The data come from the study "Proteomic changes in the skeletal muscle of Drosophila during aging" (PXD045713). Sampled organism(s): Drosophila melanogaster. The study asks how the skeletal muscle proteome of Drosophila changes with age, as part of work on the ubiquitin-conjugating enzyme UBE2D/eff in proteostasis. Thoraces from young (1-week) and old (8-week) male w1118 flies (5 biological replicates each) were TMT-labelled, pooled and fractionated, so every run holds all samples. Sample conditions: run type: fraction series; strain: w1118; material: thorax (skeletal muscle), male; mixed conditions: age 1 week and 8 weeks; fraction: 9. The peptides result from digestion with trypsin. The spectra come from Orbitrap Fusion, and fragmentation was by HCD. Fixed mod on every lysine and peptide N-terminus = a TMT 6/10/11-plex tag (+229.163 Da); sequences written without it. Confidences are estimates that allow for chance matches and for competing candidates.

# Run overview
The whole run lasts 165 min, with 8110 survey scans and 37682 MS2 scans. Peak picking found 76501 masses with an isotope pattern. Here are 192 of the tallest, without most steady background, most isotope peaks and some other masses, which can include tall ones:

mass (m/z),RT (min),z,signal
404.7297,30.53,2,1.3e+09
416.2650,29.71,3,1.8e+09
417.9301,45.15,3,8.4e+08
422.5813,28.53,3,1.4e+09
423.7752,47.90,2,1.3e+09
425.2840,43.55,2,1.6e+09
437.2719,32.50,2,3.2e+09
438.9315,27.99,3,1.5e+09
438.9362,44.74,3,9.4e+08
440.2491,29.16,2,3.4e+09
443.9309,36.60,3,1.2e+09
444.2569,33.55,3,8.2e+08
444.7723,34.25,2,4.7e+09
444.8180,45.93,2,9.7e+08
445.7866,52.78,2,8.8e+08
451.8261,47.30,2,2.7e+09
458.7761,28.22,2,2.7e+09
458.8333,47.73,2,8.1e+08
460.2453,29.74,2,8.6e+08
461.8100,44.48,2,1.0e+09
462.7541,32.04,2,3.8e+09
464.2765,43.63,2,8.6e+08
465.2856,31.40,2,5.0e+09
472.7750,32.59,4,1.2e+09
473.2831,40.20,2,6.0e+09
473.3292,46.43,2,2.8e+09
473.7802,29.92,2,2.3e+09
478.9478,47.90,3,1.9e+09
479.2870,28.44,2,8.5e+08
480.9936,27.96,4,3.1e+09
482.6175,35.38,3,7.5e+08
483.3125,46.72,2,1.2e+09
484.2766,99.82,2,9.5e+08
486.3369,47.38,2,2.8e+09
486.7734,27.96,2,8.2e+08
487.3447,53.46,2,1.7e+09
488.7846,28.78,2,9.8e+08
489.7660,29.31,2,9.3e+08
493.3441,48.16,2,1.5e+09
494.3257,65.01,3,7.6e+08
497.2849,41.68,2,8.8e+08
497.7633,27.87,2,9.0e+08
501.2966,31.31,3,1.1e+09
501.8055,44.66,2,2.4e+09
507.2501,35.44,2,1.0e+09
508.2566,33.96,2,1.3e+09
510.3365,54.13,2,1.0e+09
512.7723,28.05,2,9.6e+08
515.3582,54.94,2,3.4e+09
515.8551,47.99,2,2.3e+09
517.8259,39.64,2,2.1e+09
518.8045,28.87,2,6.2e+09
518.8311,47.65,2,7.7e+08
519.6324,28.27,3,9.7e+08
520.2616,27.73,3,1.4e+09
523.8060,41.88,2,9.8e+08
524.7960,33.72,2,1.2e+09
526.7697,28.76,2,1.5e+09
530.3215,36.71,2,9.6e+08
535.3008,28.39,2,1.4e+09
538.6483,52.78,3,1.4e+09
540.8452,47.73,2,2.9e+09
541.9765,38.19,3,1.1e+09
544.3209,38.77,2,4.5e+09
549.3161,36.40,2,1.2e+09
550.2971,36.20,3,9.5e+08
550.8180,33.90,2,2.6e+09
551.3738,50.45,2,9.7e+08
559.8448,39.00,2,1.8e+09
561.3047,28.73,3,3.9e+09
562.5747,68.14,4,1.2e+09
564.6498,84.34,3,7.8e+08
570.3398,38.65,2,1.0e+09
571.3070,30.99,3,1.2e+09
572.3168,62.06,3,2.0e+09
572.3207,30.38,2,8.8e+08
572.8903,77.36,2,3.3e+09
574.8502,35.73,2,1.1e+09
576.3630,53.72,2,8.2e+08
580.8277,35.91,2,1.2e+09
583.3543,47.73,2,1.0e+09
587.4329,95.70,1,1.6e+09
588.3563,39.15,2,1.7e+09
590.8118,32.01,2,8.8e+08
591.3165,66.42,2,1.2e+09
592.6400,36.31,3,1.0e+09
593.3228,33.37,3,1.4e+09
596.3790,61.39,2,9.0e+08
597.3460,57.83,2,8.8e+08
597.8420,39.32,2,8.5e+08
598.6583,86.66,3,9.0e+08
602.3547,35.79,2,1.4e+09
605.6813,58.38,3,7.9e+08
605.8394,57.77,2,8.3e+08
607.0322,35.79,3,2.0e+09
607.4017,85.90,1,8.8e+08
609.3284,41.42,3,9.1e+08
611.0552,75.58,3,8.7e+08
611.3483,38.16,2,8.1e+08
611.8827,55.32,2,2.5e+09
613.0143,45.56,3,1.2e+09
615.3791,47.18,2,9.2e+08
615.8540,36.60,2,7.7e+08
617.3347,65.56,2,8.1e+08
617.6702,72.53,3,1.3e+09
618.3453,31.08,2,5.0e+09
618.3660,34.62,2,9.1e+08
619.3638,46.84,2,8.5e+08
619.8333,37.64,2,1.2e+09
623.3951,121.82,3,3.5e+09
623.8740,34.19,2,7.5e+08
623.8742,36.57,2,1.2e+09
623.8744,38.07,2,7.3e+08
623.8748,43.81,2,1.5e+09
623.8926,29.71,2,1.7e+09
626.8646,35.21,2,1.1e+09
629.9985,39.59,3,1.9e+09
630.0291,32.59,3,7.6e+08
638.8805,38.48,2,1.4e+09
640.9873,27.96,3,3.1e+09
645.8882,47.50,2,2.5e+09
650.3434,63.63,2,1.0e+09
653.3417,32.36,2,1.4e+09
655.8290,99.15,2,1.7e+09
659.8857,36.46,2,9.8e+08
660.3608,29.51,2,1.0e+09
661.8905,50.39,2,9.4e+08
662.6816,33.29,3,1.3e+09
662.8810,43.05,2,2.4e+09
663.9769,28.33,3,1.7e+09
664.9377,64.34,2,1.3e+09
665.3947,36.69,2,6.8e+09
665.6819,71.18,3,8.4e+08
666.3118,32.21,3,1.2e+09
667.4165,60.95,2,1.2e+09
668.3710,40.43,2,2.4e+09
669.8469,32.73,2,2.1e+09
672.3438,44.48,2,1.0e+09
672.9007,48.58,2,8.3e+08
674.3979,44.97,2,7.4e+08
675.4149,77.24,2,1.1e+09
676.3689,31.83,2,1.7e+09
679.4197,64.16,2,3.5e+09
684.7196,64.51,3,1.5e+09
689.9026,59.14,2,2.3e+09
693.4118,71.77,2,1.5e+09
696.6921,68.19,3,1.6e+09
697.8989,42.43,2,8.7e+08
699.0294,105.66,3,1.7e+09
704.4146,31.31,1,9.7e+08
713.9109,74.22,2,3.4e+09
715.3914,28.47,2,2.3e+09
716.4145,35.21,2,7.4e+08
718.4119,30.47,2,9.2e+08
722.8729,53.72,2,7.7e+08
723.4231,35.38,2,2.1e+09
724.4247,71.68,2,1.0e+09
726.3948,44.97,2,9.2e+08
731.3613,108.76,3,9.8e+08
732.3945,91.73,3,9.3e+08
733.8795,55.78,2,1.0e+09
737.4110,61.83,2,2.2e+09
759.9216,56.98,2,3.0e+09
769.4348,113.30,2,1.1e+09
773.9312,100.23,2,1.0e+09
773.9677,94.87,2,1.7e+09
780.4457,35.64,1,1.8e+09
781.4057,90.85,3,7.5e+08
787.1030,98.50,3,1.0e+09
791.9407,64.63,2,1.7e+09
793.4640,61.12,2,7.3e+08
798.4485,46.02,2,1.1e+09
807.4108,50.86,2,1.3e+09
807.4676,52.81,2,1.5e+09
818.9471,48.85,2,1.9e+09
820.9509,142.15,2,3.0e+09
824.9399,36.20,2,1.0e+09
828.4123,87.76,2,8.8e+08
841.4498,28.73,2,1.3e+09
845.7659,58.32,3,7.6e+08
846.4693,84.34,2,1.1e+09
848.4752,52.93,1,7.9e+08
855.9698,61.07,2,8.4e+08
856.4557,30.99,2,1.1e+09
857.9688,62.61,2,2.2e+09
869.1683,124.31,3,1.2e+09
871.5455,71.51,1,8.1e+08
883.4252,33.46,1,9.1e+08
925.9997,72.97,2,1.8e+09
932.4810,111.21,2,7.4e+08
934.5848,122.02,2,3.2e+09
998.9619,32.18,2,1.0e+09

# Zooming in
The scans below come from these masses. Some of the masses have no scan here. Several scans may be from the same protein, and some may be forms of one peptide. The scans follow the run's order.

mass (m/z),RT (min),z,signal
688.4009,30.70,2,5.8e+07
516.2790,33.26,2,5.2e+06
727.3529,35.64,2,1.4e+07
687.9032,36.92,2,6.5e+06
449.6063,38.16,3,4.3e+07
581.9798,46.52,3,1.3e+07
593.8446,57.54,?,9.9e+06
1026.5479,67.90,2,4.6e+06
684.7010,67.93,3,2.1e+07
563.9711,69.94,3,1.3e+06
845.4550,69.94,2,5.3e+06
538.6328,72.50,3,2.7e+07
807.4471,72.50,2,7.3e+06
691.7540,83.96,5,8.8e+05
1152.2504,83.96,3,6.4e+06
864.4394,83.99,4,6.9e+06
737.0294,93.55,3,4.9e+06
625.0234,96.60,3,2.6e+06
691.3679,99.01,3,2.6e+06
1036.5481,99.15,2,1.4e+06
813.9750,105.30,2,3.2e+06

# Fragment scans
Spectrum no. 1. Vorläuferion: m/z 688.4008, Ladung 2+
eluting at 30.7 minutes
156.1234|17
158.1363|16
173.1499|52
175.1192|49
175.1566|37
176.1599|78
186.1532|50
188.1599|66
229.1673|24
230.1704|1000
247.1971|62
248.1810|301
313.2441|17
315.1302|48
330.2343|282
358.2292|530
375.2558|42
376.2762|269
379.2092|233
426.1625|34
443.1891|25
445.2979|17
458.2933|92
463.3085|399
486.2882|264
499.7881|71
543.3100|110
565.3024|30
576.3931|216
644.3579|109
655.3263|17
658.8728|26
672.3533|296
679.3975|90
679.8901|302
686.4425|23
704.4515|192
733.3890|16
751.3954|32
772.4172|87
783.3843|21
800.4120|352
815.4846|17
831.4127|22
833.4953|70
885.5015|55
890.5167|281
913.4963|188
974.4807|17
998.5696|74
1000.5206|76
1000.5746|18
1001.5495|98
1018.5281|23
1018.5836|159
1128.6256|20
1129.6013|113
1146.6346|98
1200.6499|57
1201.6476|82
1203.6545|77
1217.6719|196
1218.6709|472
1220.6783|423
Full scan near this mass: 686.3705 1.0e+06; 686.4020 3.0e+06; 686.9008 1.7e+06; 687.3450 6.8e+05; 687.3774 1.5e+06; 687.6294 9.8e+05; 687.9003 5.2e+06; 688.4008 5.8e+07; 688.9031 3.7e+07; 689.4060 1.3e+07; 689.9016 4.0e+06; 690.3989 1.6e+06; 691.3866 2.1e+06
Peak labels: 230.1704: tag ion; 358.2292: b1; 463.3085: y2; 800.4120: b5; 679.8901: parent-NH3^2; 672.3533: b4; 330.2343: a1; 890.5167: y6; 376.2762: y1; 486.2882: b2; 576.3931: y3; 704.4515: y4; 913.4963: b6; 1018.5836: y7; 543.3100: b3; 644.3579: a4; 1001.5495: y7-NH3; 458.2933: a2; 679.3975: parent-H2O^2; 772.4172: a5; 1000.5206: b7; 833.4953: y5; 885.5015: a6; 315.1302: QGE internal; 443.1891: QGEQ internal; 686.4425: y4-H2O; 783.3843: b5-NH3; 445.2979: y2-H2O; 815.4846: y5-H2O; 655.3263: b4-NH3
Likeliest peptide: QQGEQLSK
Confidence: 0.99
Lower-ranked matches: none in contention

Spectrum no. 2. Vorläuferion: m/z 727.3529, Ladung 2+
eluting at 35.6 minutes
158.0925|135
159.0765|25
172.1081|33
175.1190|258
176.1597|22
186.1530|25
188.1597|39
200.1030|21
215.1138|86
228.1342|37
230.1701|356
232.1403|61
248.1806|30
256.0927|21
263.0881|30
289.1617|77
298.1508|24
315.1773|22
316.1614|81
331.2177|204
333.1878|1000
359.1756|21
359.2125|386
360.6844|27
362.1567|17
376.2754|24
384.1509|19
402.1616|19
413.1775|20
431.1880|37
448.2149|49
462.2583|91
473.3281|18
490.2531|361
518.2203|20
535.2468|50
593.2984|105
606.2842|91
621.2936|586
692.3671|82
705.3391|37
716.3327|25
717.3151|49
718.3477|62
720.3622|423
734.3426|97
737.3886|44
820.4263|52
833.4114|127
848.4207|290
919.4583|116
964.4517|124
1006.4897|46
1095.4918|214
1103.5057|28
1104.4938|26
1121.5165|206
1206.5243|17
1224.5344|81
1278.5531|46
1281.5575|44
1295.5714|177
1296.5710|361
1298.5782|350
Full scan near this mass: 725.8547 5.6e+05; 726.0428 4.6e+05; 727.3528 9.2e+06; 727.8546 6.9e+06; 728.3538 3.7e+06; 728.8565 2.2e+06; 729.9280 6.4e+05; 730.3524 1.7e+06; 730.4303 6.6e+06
Peak labels: 333.1878: y3; 621.2936: b3; 720.3622: b4; 359.2125: b1; 490.2531: b2; 230.1701: tag ion; 848.4207: b5; 175.1190: y1; 1095.4918: y10; 1121.5165: b8; 331.2177: a1; 158.0925: y1-NH3; 833.4114: y8; 964.4517: y9; 919.4583: b6; 593.2984: a3; 734.3426: y7; 462.2583: a2; 606.2842: y6; 215.1138: y2-NH3; 692.3671: a4; 316.1614: y3-NH3; 718.3477: parent-H2O^2; 232.1403: y2; 820.4263: a5; 535.2468: y5; 717.3151: y7-NH3; 448.2149: y4; 1006.4897: b7; 228.1342: VQ internal; 431.1880: y4-NH3; 172.1081: QA-CO internal; 263.0881: MM internal; 1103.5057: b8-H2O; 1104.4938: b8-NH3; 159.0765: AS internal; 716.3327: y7-H2O; 315.1773: y3-H2O; 200.1030: QA internal; 359.1756: MVQ internal; 518.2203: y5-NH3; 402.1616: QASD internal; 362.1567: MMV internal
Likeliest peptide: EMMVQASDTGR
Confidence: 0.99
Lower-ranked matches: none in contention

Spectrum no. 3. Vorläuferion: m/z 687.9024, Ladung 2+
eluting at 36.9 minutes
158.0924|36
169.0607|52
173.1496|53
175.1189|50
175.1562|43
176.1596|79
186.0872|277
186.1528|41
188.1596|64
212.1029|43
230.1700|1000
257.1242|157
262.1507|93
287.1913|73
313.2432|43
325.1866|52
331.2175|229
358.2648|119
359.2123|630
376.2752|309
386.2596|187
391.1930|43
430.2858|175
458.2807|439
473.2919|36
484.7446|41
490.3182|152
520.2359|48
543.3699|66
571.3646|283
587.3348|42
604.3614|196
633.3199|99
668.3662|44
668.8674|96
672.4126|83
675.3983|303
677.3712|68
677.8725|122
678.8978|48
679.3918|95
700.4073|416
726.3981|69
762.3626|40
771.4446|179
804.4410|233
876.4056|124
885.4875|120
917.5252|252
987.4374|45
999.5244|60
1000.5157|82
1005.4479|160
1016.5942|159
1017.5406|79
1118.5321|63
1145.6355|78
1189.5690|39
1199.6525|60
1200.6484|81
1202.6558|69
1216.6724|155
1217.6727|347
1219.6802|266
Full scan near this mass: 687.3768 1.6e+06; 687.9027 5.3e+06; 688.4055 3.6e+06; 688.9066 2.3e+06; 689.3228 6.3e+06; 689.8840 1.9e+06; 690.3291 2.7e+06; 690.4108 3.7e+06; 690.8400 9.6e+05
Peak labels: 230.1700: tag ion; 359.2123: b1; 458.2807: b2; 700.4073: b4; 376.2752: y1; 675.3983: y4; 571.3646: b3; 186.0872: AN internal; 917.5252: y6; 804.4410: y5; 331.2175: a1; 604.3614: y3; 771.4446: b5; 430.2858: a2; 1016.5942: y7; 490.3182: y2; 885.4875: b6; 358.2648: y1-H2O; 679.3918: parent-NH3^2; 672.4126: a4; 543.3699: a3; 999.5244: b7; 678.8978: parent-H2O^2; 587.3348: y3-NH3; 473.2919: y2-NH3; 158.0924: AN-CO internal
Likeliest peptide: EVLEANNK
Confidence: 0.99
Lower-ranked matches: none in contention

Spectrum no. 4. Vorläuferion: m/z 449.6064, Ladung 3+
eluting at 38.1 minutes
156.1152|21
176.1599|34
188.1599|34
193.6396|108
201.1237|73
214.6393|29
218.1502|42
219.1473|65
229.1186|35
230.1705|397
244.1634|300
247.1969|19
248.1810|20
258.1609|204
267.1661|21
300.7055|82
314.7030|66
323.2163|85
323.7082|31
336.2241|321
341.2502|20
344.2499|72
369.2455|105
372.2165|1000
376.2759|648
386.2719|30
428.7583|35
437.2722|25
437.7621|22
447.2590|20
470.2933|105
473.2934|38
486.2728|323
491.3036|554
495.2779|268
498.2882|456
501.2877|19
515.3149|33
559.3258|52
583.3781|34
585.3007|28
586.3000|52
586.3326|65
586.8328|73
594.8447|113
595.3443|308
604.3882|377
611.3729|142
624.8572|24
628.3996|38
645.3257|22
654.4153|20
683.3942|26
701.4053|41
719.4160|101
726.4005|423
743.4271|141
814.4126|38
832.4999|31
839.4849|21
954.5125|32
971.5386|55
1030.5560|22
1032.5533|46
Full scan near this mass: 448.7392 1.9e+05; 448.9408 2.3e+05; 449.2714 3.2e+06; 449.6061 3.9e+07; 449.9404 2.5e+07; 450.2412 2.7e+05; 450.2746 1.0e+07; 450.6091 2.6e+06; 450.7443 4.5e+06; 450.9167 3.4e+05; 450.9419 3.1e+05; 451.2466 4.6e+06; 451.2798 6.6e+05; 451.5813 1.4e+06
Peak labels: 372.2165: b4^2; 376.2759: y1; 491.3036: y2; 498.2882: b2-NH3; 726.4005: b4-NH3; 230.1705: tag ion; 604.3882: y3; 486.2728: b6^2; 258.1609: b2^2; 611.3729: b3-NH3; 743.4271: b4; 193.6396: b1^2; 719.4160: y4; 201.1237: LD-CO internal; 314.7030: b3^2; 971.5386: b6; 701.4053: y4-H2O; 473.2934: y2-H2O; 628.3996: b3; 229.1186: LD internal; 428.7583: b5^2; 515.3149: b2; 954.5125: b6-NH3; 832.4999: y5; 386.2719: b1; 839.4849: b5-NH3
Likeliest peptide: RELDLDK
Confidence: 0.80
Lower-ranked matches: none in contention

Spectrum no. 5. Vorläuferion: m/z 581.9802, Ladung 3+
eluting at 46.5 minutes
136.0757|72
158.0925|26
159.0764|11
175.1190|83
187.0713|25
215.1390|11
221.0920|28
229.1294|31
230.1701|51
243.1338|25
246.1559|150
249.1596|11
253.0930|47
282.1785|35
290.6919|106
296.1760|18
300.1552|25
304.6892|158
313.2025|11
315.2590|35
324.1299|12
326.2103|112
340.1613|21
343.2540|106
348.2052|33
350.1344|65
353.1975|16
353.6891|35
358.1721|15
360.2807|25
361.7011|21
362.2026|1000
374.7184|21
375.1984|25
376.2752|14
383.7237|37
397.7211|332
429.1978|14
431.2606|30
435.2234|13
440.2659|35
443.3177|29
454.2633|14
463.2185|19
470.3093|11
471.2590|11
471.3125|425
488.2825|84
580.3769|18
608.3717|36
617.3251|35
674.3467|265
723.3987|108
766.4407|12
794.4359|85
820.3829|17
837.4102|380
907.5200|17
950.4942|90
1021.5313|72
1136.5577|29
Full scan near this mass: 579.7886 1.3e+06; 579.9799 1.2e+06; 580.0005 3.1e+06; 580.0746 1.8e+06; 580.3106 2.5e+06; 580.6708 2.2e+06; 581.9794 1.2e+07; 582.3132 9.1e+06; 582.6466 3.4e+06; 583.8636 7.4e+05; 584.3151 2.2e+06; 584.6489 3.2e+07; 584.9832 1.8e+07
Peak labels: 362.2026: b4^2; 471.3125: b2; 837.4102: y7; 397.7211: b5^2; 674.3467: y6; 304.6892: b3^2; 246.1559: y2; 723.3987: b4; 343.2540: b1; 950.4942: y8; 794.4359: b5; 488.2825: y4; 175.1190: y1; 136.0757: imm. Y; 1021.5313: y9; 350.1344: YGE internal; 230.1701: tag ion; 253.0930: HD internal; 608.3717: b3; 617.3251: y5; 315.2590: a1; 353.6891: b4-NH3^2; 229.1294: y2-NH3; 1136.5577: y10; 443.3177: a2; 221.0920: YG internal; 158.0925: y1-NH3; 375.1984: y3; 243.1338: EI internal; 187.0713: DA internal; 300.1552: DAI internal; 463.2185: DAIY internal; 580.3769: a3; 296.1760: b3-NH3^2; 820.3829: y7-NH3; 907.5200: b6; 353.1975: b4-H2O^2; 358.1721: y3-NH3; 429.1978: GEIE internal; 454.2633: b6^2; 766.4407: a5; 324.1299: HDA internal; 471.2590: y4-NH3; 159.0764: DA-CO internal; 215.1390: EI-CO internal
Likeliest peptide: IQHDAIYGEIEAR
Confidence: 0.99
Lower-ranked matches: none in contention

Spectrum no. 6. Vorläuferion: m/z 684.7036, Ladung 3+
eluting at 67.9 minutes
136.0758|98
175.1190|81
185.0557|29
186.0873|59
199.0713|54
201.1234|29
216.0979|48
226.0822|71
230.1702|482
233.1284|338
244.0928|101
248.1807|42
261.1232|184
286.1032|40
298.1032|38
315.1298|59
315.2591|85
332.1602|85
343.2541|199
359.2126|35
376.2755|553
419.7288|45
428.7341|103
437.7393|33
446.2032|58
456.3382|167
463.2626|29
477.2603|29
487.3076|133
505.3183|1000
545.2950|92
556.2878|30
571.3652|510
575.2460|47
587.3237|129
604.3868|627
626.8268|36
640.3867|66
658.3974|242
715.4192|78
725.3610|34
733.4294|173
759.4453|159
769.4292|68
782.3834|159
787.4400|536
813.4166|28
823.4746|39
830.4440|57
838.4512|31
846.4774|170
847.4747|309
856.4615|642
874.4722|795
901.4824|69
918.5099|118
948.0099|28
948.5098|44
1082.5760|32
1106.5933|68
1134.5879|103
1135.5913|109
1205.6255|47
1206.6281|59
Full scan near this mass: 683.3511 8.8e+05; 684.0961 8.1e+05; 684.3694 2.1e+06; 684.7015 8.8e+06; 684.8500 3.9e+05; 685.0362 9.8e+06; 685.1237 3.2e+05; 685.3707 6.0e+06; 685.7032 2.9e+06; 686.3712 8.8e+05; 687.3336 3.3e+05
Peak labels: 505.3183: y2; 874.4722: b6; 856.4615: b6-H2O; 604.3868: y3; 376.2755: y1; 787.4400: b5; 571.3652: b3; 230.1702: tag ion; 233.1284: PY-CO internal; 847.4747: y5; 658.3974: b4; 343.2541: b1; 261.1232: PY internal; 733.4294: y4; 846.4774: a6; 456.3382: b2; 759.4453: a5; 487.3076: y2-H2O; 918.5099: y6; 1135.5913: b8 isotope; 1134.5879: b8; 244.0928: NE internal; 136.0758: imm. Y; 332.1602: PYA internal; 315.2591: a1; 715.4192: y4-H2O; 226.0822: NE-H2O internal; 901.4824: y6-NH3; 769.4292: b5-H2O; 1106.5933: a8; 640.3867: b4-H2O; 186.0873: AN internal; 1206.6281: b9 isotope; 315.1298: ANE internal; 446.2032: PYAN internal; 830.4440: y5-NH3; 216.0979: NE-CO internal; 1205.6255: b9; 575.2460: PYANE internal
Likeliest peptide: LIDSESPYANEVEK
Confidence: 0.99
Lower-ranked matches: none in contention

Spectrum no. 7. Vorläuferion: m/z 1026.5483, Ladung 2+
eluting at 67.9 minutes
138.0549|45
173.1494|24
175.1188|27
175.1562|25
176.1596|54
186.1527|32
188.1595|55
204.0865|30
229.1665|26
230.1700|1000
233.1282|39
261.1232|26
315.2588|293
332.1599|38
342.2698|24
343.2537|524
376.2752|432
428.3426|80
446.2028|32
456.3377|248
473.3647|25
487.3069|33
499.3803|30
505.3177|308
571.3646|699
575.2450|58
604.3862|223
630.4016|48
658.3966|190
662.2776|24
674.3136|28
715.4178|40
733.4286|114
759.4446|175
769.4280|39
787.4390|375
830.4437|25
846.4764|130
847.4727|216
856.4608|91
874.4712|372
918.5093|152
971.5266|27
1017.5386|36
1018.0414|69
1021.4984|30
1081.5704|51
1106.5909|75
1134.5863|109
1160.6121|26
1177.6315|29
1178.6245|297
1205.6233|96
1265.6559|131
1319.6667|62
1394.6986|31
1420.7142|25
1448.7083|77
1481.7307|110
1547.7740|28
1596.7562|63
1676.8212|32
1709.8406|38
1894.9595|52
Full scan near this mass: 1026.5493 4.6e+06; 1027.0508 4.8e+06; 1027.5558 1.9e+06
Same neutral mass as scan 6, at another charge and at about the same time. The peaks in common include that scan's b8, b9, y1, y2, y3, y4, y5 and y6.
Peak labels: 230.1700: tag ion; 571.3646: b3; 343.2537: b1; 376.2752: y1; 787.4390: b5; 874.4712: b6; 505.3177: y2; 1178.6245: y8; 315.2588: a1; 456.3377: b2; 604.3862: y3; 847.4727: y5; 658.3966: b4; 759.4446: a5; 918.5093: y6; 1265.6559: y9; 846.4764: a6; 733.4286: y4; 1481.7307: y11; 1134.5863: b8; 1205.6233: b9; 856.4608: b6-H2O; 428.3426: a2; 1448.7083: b11; 1106.5909: a8; 1018.0414: parent-NH3^2; 1596.7562: y12; 1319.6667: b10; 575.2450: PYANE internal; 1081.5704: y7; 630.4016: a4; 715.4178: y4-H2O; 233.1282: PY-CO internal; 769.4280: b5-H2O; 1709.8406: y13; 332.1599: PYA internal; 1017.5386: parent-H2O^2; 487.3069: y2-H2O; 446.2028: PYAN internal; 1676.8212: b13; 1394.6986: y10; 1177.6315: a9; 1547.7740: b12; 674.3136: PYANEV internal; 971.5266: b7; 1160.6121: y8-H2O; 261.1232: PY internal; 1420.7142: a11; 830.4437: y5-NH3
Likeliest peptide: LIDSESPYANEVEK
Confidence: 0.99
Lower-ranked matches: none in contention

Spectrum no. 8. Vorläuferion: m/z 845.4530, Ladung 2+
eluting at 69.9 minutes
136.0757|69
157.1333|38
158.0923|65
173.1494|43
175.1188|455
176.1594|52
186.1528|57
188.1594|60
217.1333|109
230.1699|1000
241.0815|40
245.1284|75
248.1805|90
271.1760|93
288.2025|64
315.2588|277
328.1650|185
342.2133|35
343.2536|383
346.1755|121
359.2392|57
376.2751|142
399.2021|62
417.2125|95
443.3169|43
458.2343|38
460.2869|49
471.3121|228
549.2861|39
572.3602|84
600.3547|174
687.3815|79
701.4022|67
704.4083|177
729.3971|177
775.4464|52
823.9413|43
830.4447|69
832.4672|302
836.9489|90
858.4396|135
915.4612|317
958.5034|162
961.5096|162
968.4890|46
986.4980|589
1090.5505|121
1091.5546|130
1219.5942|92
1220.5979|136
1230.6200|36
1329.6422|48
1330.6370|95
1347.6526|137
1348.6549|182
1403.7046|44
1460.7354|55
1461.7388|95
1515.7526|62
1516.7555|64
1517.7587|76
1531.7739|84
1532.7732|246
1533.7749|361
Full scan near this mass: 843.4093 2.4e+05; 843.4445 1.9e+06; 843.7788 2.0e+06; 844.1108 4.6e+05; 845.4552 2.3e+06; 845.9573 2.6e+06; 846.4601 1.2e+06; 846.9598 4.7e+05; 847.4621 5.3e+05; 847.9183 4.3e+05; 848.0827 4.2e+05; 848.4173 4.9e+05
Peak labels: 230.1699: tag ion; 986.4980: b7; 175.1188: y1; 343.2536: b1; 915.4612: b6; 832.4672: y8; 315.2588: a1; 471.3121: b2; 328.1650: PFT-H2O internal; 1348.6549: y12 isotope; 729.3971: b4; 704.4083: y6; 600.3547: b3; 958.5034: a7; 961.5096: y9; 1347.6526: y12; 1220.5979: y11 isotope; 858.4396: b5; 1091.5546: y10 isotope; 1090.5505: y10; 346.1755: PFT internal; 217.1333: PF-CO internal; 417.2125: APFT internal; 1330.6370: y12-NH3; 271.1760: y2-NH3; 1219.5942: y11; 572.3602: a3; 687.3815: y6-NH3; 245.1284: PF internal; 830.4447: a5; 701.4022: a4; 158.0923: y1-NH3; 288.2025: y2; 359.2392: y3; 775.4464: y7; 460.2869: y4; 1329.6422: y12-H2O; 968.4890: b7-H2O; 443.3169: a2; 1230.6200: b9; 342.2133: y3-NH3
Likeliest peptide: LQEEEGAPFTAIR
Confidence: 0.99
Lower-ranked matches: none in contention

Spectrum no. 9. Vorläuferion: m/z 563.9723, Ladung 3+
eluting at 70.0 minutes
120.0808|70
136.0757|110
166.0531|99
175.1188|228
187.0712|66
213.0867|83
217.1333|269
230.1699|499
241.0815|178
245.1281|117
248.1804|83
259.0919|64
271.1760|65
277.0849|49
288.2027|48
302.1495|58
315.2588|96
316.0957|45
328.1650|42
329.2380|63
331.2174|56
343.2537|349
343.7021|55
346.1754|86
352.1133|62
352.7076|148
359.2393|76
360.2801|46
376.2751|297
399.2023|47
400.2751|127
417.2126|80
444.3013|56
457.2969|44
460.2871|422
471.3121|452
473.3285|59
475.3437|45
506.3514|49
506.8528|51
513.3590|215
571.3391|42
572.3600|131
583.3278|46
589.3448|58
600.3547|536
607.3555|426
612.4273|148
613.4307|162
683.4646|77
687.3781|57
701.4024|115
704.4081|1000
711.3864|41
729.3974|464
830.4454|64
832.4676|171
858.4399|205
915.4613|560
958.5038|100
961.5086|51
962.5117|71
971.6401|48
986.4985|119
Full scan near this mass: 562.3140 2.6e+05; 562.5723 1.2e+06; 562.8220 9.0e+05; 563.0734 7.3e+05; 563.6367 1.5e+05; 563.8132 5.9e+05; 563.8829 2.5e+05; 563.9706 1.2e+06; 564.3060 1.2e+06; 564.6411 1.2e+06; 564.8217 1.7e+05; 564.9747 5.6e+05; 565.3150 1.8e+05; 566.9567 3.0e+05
Same neutral mass as scan 8, at another charge and at about the same time. The peaks in common include that scan's b7, y1, y2, y3, y4, y6, y8 and y9.
Peak labels: 704.4081: y6; 915.4613: b6; 600.3547: b3; 230.1699: tag ion; 729.3974: b4; 471.3121: b2; 607.3555: y5; 460.2871: y4; 343.2537: b1; 217.1333: PF-CO internal; 175.1188: y1; 858.4399: b5; 241.0815: EE-H2O internal; 832.4676: y8; 352.7076: y6^2; 572.3600: a3; 986.4985: b7; 245.1281: PF internal; 701.4024: a4; 958.5038: a7; 315.2588: a1; 346.1754: PFT internal; 417.2126: APFT internal; 359.2393: y3; 120.0808: imm. F; 187.0712: EG internal; 271.1760: y2-NH3; 259.0919: EE internal; 830.4454: a5; 589.3448: y5-H2O; 687.3781: y6-NH3; 343.7021: y6-H2O^2; 961.5086: y9; 288.2027: y2; 583.3278: b3-NH3; 328.1650: PFT-H2O internal; 711.3864: b4-H2O
Likeliest peptide: LQEEEGAPFTAIR
Confidence: 0.99
Lower-ranked matches: none in contention

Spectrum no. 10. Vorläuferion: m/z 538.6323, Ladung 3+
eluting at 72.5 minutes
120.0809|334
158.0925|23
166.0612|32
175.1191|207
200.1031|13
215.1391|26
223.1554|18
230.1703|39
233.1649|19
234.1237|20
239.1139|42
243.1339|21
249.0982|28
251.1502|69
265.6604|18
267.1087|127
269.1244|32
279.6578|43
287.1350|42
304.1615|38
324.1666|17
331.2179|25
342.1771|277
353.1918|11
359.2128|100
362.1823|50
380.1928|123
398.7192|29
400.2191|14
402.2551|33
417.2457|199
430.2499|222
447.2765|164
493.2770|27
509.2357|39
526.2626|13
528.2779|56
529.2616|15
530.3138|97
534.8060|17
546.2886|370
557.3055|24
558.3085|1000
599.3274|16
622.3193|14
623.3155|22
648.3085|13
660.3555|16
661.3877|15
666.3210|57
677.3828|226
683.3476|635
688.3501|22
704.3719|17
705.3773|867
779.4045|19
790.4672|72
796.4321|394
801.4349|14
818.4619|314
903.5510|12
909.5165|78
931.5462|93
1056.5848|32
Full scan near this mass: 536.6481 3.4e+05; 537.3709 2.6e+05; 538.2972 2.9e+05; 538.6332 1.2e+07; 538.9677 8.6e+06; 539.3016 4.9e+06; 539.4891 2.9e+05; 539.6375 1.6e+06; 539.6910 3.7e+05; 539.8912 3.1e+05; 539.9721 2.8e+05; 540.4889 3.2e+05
Peak labels: 558.3085: b3; 705.3773: b4; 683.3476: y5; 796.4321: y6; 546.2886: y4; 120.0809: imm. F; 818.4619: b5; 342.1771: y5^2; 677.3828: a4; 430.2499: b2; 175.1191: y1; 417.2457: y3; 267.1087: HE internal; 380.1928: IHE internal; 359.2128: b1; 530.3138: a3; 931.5462: b6; 909.5165: y7; 790.4672: a5; 251.1502: IH internal; 666.3210: y5-NH3; 528.2779: y4-H2O; 362.1823: IHE-H2O internal; 239.1139: HE-CO internal; 287.1350: y2-NH3; 230.1703: tag ion; 509.2357: HEIE internal; 304.1615: y2; 402.2551: a2; 1056.5848: y8; 398.7192: y6^2; 249.0982: HE-H2O internal; 493.2770: IIHE internal; 215.1391: EI-CO internal; 331.2179: a1; 158.0925: y1-NH3; 688.3501: b4-NH3; 243.1339: EI internal; 779.4045: y6-NH3; 223.1554: IH-CO internal; 534.8060: b7^2; 599.3274: b8^2; 529.2616: y4-NH3; 400.2191: y3-NH3; 801.4349: b5-NH3; 200.1031: AQ internal; 903.5510: a6
Likeliest peptide: EAQFIIHEIER
Confidence: 0.99
Lower-ranked matches: none in contention

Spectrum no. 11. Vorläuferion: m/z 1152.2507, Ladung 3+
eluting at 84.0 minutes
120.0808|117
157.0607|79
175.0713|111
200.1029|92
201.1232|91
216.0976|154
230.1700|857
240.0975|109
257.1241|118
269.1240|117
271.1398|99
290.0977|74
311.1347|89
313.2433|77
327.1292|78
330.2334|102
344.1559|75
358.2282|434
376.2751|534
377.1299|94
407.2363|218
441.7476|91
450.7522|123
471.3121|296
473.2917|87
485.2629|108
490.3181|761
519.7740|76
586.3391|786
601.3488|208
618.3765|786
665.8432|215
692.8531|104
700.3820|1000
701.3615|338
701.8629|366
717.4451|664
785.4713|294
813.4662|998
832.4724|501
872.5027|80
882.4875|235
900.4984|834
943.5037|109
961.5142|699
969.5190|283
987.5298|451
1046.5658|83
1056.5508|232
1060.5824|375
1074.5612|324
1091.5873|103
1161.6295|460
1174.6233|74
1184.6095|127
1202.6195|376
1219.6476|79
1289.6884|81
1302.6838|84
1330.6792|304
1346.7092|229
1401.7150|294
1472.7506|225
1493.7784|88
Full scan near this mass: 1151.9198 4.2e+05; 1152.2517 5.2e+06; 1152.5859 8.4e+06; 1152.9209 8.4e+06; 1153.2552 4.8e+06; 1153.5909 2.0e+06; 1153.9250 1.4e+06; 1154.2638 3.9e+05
Peak labels: 700.3820: b4; 813.4662: b5; 230.1700: tag ion; 900.4984: b6; 618.3765: y3; 586.3391: b3; 490.3181: y2; 961.5142: y6; 717.4451: y4; 376.2751: y1; 832.4724: y5; 1161.6295: y8; 987.5298: b7; 358.2282: b1; 1202.6195: b9; 1060.5824: y7; 1074.5612: b8; 1330.6792: b10; 471.3121: b2; 785.4713: a5; 1401.7150: b11; 969.5190: b7-H2O; 882.4875: b6-H2O; 1056.5508: b8-H2O; 1346.7092: y10; 1472.7506: b12; 601.3488: y3-NH3; 216.0976: SQ internal; 1184.6095: b9-H2O; 257.1241: QQ internal; 120.0808: imm. F; 175.0713: SS internal; 943.5037: y6-H2O; 330.2334: a1; 271.1398: QAA internal; 377.1299: SSSD internal; 200.1029: QA internal; 201.1232: LS internal; 1493.7784: y11; 473.2917: y2-NH3; 1302.6838: a10; 1046.5658: a8; 1289.6884: y9; 872.5027: a6; 157.0607: SS-H2O internal; 344.1559: SQQ internal; 290.0977: SSD internal; 1174.6233: a9
Likeliest peptide: QIDNLSSSQQAALSSSDFGQTVEDVQNK
Confidence: 0.99
Lower-ranked matches: none in contention

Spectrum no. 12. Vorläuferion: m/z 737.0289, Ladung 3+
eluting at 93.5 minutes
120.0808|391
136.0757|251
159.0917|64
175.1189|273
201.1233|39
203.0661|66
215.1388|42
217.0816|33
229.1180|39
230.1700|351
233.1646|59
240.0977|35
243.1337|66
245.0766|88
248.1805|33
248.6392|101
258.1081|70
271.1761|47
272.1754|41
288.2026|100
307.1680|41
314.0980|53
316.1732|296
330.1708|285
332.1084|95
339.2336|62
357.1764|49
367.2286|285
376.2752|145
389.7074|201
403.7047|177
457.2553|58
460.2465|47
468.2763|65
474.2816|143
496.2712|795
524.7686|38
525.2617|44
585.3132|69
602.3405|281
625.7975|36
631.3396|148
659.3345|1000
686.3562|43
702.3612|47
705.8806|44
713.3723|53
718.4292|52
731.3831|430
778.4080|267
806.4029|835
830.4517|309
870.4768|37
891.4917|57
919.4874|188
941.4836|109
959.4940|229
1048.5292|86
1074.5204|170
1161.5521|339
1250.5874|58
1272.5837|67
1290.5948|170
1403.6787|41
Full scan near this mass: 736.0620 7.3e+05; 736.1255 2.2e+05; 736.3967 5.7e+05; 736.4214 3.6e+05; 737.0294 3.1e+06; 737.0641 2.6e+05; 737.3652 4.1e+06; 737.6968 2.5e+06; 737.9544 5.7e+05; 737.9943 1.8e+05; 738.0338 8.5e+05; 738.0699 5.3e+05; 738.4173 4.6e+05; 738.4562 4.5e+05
Peak labels: 659.3345: b3; 806.4029: b4; 496.2712: b2; 731.3831: y5; 120.0808: imm. F; 230.1700: tag ion; 1161.5521: y9; 830.4517: y6; 330.1708: b3^2; 367.2286: b1; 602.3405: y4; 175.1189: y1; 778.4080: a4; 136.0757: imm. Y; 959.4940: y7; 919.4874: b5; 403.7047: b4^2; 1290.5948: y10; 1074.5204: y8; 631.3396: a3; 474.2816: y3; 941.4836: y7-H2O; 248.6392: b2^2; 288.2026: y2; 332.1084: ESD internal; 245.0766: DE internal; 1048.5292: b6; 258.1081: EQ internal; 585.3132: y4-NH3; 1272.5837: y10-H2O; 203.0661: SD internal; 243.1337: LE internal; 468.2763: a2; 159.0917: imm. W; 339.2336: a1; 457.2553: y3-NH3; 1250.5874: b8; 891.4917: a5; 314.0980: ESD-H2O internal; 713.3723: y5-H2O; 357.1764: VEQ internal; 271.1761: y2-NH3; 460.2465: b5^2; 215.1388: LE-CO internal; 1403.6787: y11; 229.1180: EV internal; 201.1233: EV-CO internal; 524.7686: b6^2; 625.7975: b8^2; 240.0977: EQ-H2O internal; 217.0816: ES internal
Likeliest peptide: HEYFLESDEVEQWIR
Confidence: 0.99
Lower-ranked matches: none in contention

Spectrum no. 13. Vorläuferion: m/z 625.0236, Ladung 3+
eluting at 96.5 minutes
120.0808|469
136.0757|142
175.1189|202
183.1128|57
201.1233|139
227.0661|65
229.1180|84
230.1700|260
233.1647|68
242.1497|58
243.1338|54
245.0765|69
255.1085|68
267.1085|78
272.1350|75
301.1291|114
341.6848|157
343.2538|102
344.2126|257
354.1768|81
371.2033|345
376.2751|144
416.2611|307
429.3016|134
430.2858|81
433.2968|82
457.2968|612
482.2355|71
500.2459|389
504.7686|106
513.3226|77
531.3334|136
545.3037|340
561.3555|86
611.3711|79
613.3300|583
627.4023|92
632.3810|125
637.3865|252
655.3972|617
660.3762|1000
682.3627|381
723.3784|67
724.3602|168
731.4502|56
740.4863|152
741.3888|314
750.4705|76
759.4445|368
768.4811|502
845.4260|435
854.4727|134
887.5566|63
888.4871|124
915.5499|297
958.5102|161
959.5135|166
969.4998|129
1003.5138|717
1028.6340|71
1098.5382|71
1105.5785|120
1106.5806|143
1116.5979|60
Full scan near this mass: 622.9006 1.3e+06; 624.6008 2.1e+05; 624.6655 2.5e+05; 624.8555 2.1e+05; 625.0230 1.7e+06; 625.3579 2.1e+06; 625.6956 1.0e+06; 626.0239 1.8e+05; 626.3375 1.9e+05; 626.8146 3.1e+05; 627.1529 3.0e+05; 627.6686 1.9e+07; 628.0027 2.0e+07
Peak labels: 655.3972: b4; 457.2968: b2; 768.4811: b5; 120.0808: imm. F; 845.4260: y7; 682.3627: y6; 545.3037: y5; 416.2611: y4; 915.5499: b6; 230.1700: tag ion; 344.2126: b1; 637.3865: b4-H2O; 175.1189: y1; 959.5135: y8 isotope; 958.5102: y8; 341.6848: y6^2; 740.4863: a5; 1106.5806: y9 isotope; 136.0757: imm. Y; 429.3016: a2; 1105.5785: y9; 301.1291: YH internal; 627.4023: a4; 267.1085: HE internal; 750.4705: b5-H2O; 1028.6340: b7; 887.5566: a6; 242.1497: GAL internal
Likeliest peptide: NLPTIFIYHEGALR
Confidence: 0.99
Lower-ranked matches: none in contention

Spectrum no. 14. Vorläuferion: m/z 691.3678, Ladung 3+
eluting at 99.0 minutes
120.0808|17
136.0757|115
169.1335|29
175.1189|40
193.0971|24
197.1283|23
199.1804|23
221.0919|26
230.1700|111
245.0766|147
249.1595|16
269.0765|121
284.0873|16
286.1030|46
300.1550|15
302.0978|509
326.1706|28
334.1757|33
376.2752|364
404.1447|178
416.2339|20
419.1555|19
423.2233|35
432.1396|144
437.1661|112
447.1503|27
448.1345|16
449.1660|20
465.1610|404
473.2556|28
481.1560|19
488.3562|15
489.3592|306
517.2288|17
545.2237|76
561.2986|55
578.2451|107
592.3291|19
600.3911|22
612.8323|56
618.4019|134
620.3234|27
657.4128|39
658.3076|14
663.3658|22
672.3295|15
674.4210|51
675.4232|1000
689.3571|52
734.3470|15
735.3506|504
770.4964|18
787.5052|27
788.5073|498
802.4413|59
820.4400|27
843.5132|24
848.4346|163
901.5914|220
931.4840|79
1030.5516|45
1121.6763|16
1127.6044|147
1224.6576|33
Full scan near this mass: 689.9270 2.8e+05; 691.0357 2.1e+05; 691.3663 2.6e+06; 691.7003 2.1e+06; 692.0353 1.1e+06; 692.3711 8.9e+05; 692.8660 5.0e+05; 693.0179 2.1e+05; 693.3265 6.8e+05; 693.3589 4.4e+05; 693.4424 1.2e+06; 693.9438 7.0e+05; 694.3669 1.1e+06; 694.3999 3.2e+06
Peak labels: 735.3506: b5; 848.4346: b6; 1127.6044: y10; 230.1700: tag ion; 931.4840: y8; 802.4413: y7; 612.8323: y11^2; 561.2986: y5; 689.3571: y6; 1030.5516: y9; 175.1189: y1; 423.2233: DLPP internal; 1224.6576: y11; 326.1706: DLP internal; 473.2556: b3; 820.4400: a6; 620.3234: b4; 449.1660: EGFD internal; 416.2339: b2; 592.3291: a4; 120.0808: imm. F; 672.3295: y6-NH3
Likeliest peptide: GEGFDLPPVEIQGSLER
Confidence: 0.99
Lower-ranked matches: none in contention

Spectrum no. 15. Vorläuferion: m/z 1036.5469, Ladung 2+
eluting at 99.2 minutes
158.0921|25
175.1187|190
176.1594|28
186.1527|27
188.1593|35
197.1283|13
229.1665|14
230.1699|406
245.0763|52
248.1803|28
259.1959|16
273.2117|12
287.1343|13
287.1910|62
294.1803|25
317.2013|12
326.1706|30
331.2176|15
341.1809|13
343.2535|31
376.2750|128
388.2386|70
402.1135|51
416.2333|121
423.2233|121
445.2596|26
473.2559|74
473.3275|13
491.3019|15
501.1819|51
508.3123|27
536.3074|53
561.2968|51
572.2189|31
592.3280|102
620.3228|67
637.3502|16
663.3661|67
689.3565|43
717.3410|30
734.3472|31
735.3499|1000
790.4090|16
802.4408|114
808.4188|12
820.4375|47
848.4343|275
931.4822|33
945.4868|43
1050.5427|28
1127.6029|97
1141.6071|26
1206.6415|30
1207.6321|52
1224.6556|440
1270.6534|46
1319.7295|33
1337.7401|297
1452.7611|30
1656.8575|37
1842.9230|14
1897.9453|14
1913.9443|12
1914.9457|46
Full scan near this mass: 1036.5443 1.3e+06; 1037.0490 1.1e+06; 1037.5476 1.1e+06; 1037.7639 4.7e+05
The same neutral mass as scan 14, in a different charge state and at about the same time. Recurring here: that scan's b6, y1, y5, y6, y7, y8, y10 and y11.
Peak labels: 735.3499: b5; 1224.6556: y11; 230.1699: tag ion; 1337.7401: y12; 848.4343: b6; 175.1187: y1; 423.2233: DLPP internal; 416.2333: b2; 802.4408: y7; 592.3280: a4; 1127.6029: y10; 473.2559: b3; 388.2386: a2; 620.3228: b4; 287.1910: b1; 536.3074: PPVEI internal; 1207.6321: y11-NH3; 561.2968: y5; 820.4375: a6; 1270.6534: b10; 689.3565: y6; 945.4868: b7; 1656.8575: y15; 931.4822: y8; 1319.7295: y12-H2O; 1206.6415: y11-H2O; 326.1706: DLP internal; 1452.7611: y13; 717.3410: b5-H2O; 1141.6071: b9; 445.2596: a3; 158.0921: y1-NH3; 294.1803: PPV internal; 259.1959: a1; 287.1343: y2-NH3; 197.1283: PV internal
Likeliest peptide: GEGFDLPPVEIQGSLER
Confidence: 0.99
Lower-ranked matches: none in contention

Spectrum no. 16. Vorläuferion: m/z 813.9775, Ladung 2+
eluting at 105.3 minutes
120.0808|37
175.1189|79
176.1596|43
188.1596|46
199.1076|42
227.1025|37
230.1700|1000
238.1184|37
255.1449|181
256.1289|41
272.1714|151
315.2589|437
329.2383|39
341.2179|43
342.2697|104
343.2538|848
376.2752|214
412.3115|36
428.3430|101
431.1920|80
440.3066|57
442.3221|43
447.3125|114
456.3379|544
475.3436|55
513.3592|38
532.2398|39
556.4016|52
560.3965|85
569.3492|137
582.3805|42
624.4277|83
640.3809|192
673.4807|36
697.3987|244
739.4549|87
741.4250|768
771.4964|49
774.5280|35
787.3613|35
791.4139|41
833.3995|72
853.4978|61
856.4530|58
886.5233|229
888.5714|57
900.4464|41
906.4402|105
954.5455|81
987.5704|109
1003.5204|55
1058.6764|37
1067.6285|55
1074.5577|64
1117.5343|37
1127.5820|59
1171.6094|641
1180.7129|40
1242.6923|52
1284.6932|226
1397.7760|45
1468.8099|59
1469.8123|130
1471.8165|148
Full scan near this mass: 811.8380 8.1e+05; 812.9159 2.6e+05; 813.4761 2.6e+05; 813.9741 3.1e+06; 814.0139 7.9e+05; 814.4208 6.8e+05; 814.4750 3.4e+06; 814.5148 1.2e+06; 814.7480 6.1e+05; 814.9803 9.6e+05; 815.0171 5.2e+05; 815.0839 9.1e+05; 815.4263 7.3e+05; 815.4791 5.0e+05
Peak labels: 230.1700: tag ion; 343.2538: b1; 741.4250: y7; 1171.6094: y11; 456.3379: b2; 315.2589: a1; 886.5233: b6; 1284.6932: y12; 640.3809: y6; 255.1449: y2-NH3; 272.1714: y2; 987.5704: b7; 428.3430: a2; 624.4277: b4; 431.1920: PAFD internal; 175.1189: y1; 1074.5577: y10; 856.4530: y8; 1003.5204: y9; 1242.6923: b10; 771.4964: b5; 199.1076: TP internal; 256.1289: PTG internal; 532.2398: PAFDT internal; 120.0808: imm. F; 238.1184: PTG-H2O internal
Likeliest peptide: ILPAFDTPTGIPR
Confidence: 0.99
Lower-ranked matches: none in contention

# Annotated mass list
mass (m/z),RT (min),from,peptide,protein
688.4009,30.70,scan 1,QQGEQLSK,kst
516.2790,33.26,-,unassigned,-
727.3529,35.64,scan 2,EMMVQASDTGR,kst
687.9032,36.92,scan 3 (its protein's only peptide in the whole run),EVLEANNK,Nucleoporin NUP42 (Q9I7N2) (rests on one peptide)
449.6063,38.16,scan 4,RELDLDK (uncertain),-
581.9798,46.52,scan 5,IQHDAIYGEIEAR,kst
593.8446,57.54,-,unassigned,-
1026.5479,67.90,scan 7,LIDSESPYANEVEK,kst
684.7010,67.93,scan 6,LIDSESPYANEVEK,kst
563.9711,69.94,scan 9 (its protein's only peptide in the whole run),LQEEEGAPFTAIR,Eip63E (rests on one peptide)
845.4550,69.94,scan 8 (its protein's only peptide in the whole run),LQEEEGAPFTAIR,Eip63E (rests on one peptide)
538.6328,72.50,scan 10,EAQFIIHEIER,PNPase
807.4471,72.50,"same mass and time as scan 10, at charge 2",EAQFIIHEIER,PNPase
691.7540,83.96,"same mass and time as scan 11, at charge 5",QIDNLSSSQQAALSSSDFGQTVEDVQNK,kst
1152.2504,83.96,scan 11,QIDNLSSSQQAALSSSDFGQTVEDVQNK,kst
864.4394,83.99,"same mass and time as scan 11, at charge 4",QIDNLSSSQQAALSSSDFGQTVEDVQNK,kst
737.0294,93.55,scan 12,HEYFLESDEVEQWIR,kst
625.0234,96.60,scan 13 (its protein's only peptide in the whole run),NLPTIFIYHEGALR,PhLP2 (rests on one peptide)
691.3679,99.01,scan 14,GEGFDLPPVEIQGSLER,kst
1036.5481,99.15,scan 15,GEGFDLPPVEIQGSLER,kst
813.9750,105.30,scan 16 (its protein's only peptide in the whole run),ILPAFDTPTGIPR,alpha-Man-Ic (rests on one peptide)

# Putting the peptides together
- Scans 1, 2, 5, 6, 7, 11, 12, 14 and 15: 7 peptides of Karst, isoform E (kst, A8JNJ6). These scans cover residues 1873-1887, 1936-1949, 2121-2133, 2198-2225, 2423-2433, 2679-2686 and 3791-3807 of its 4337 residues.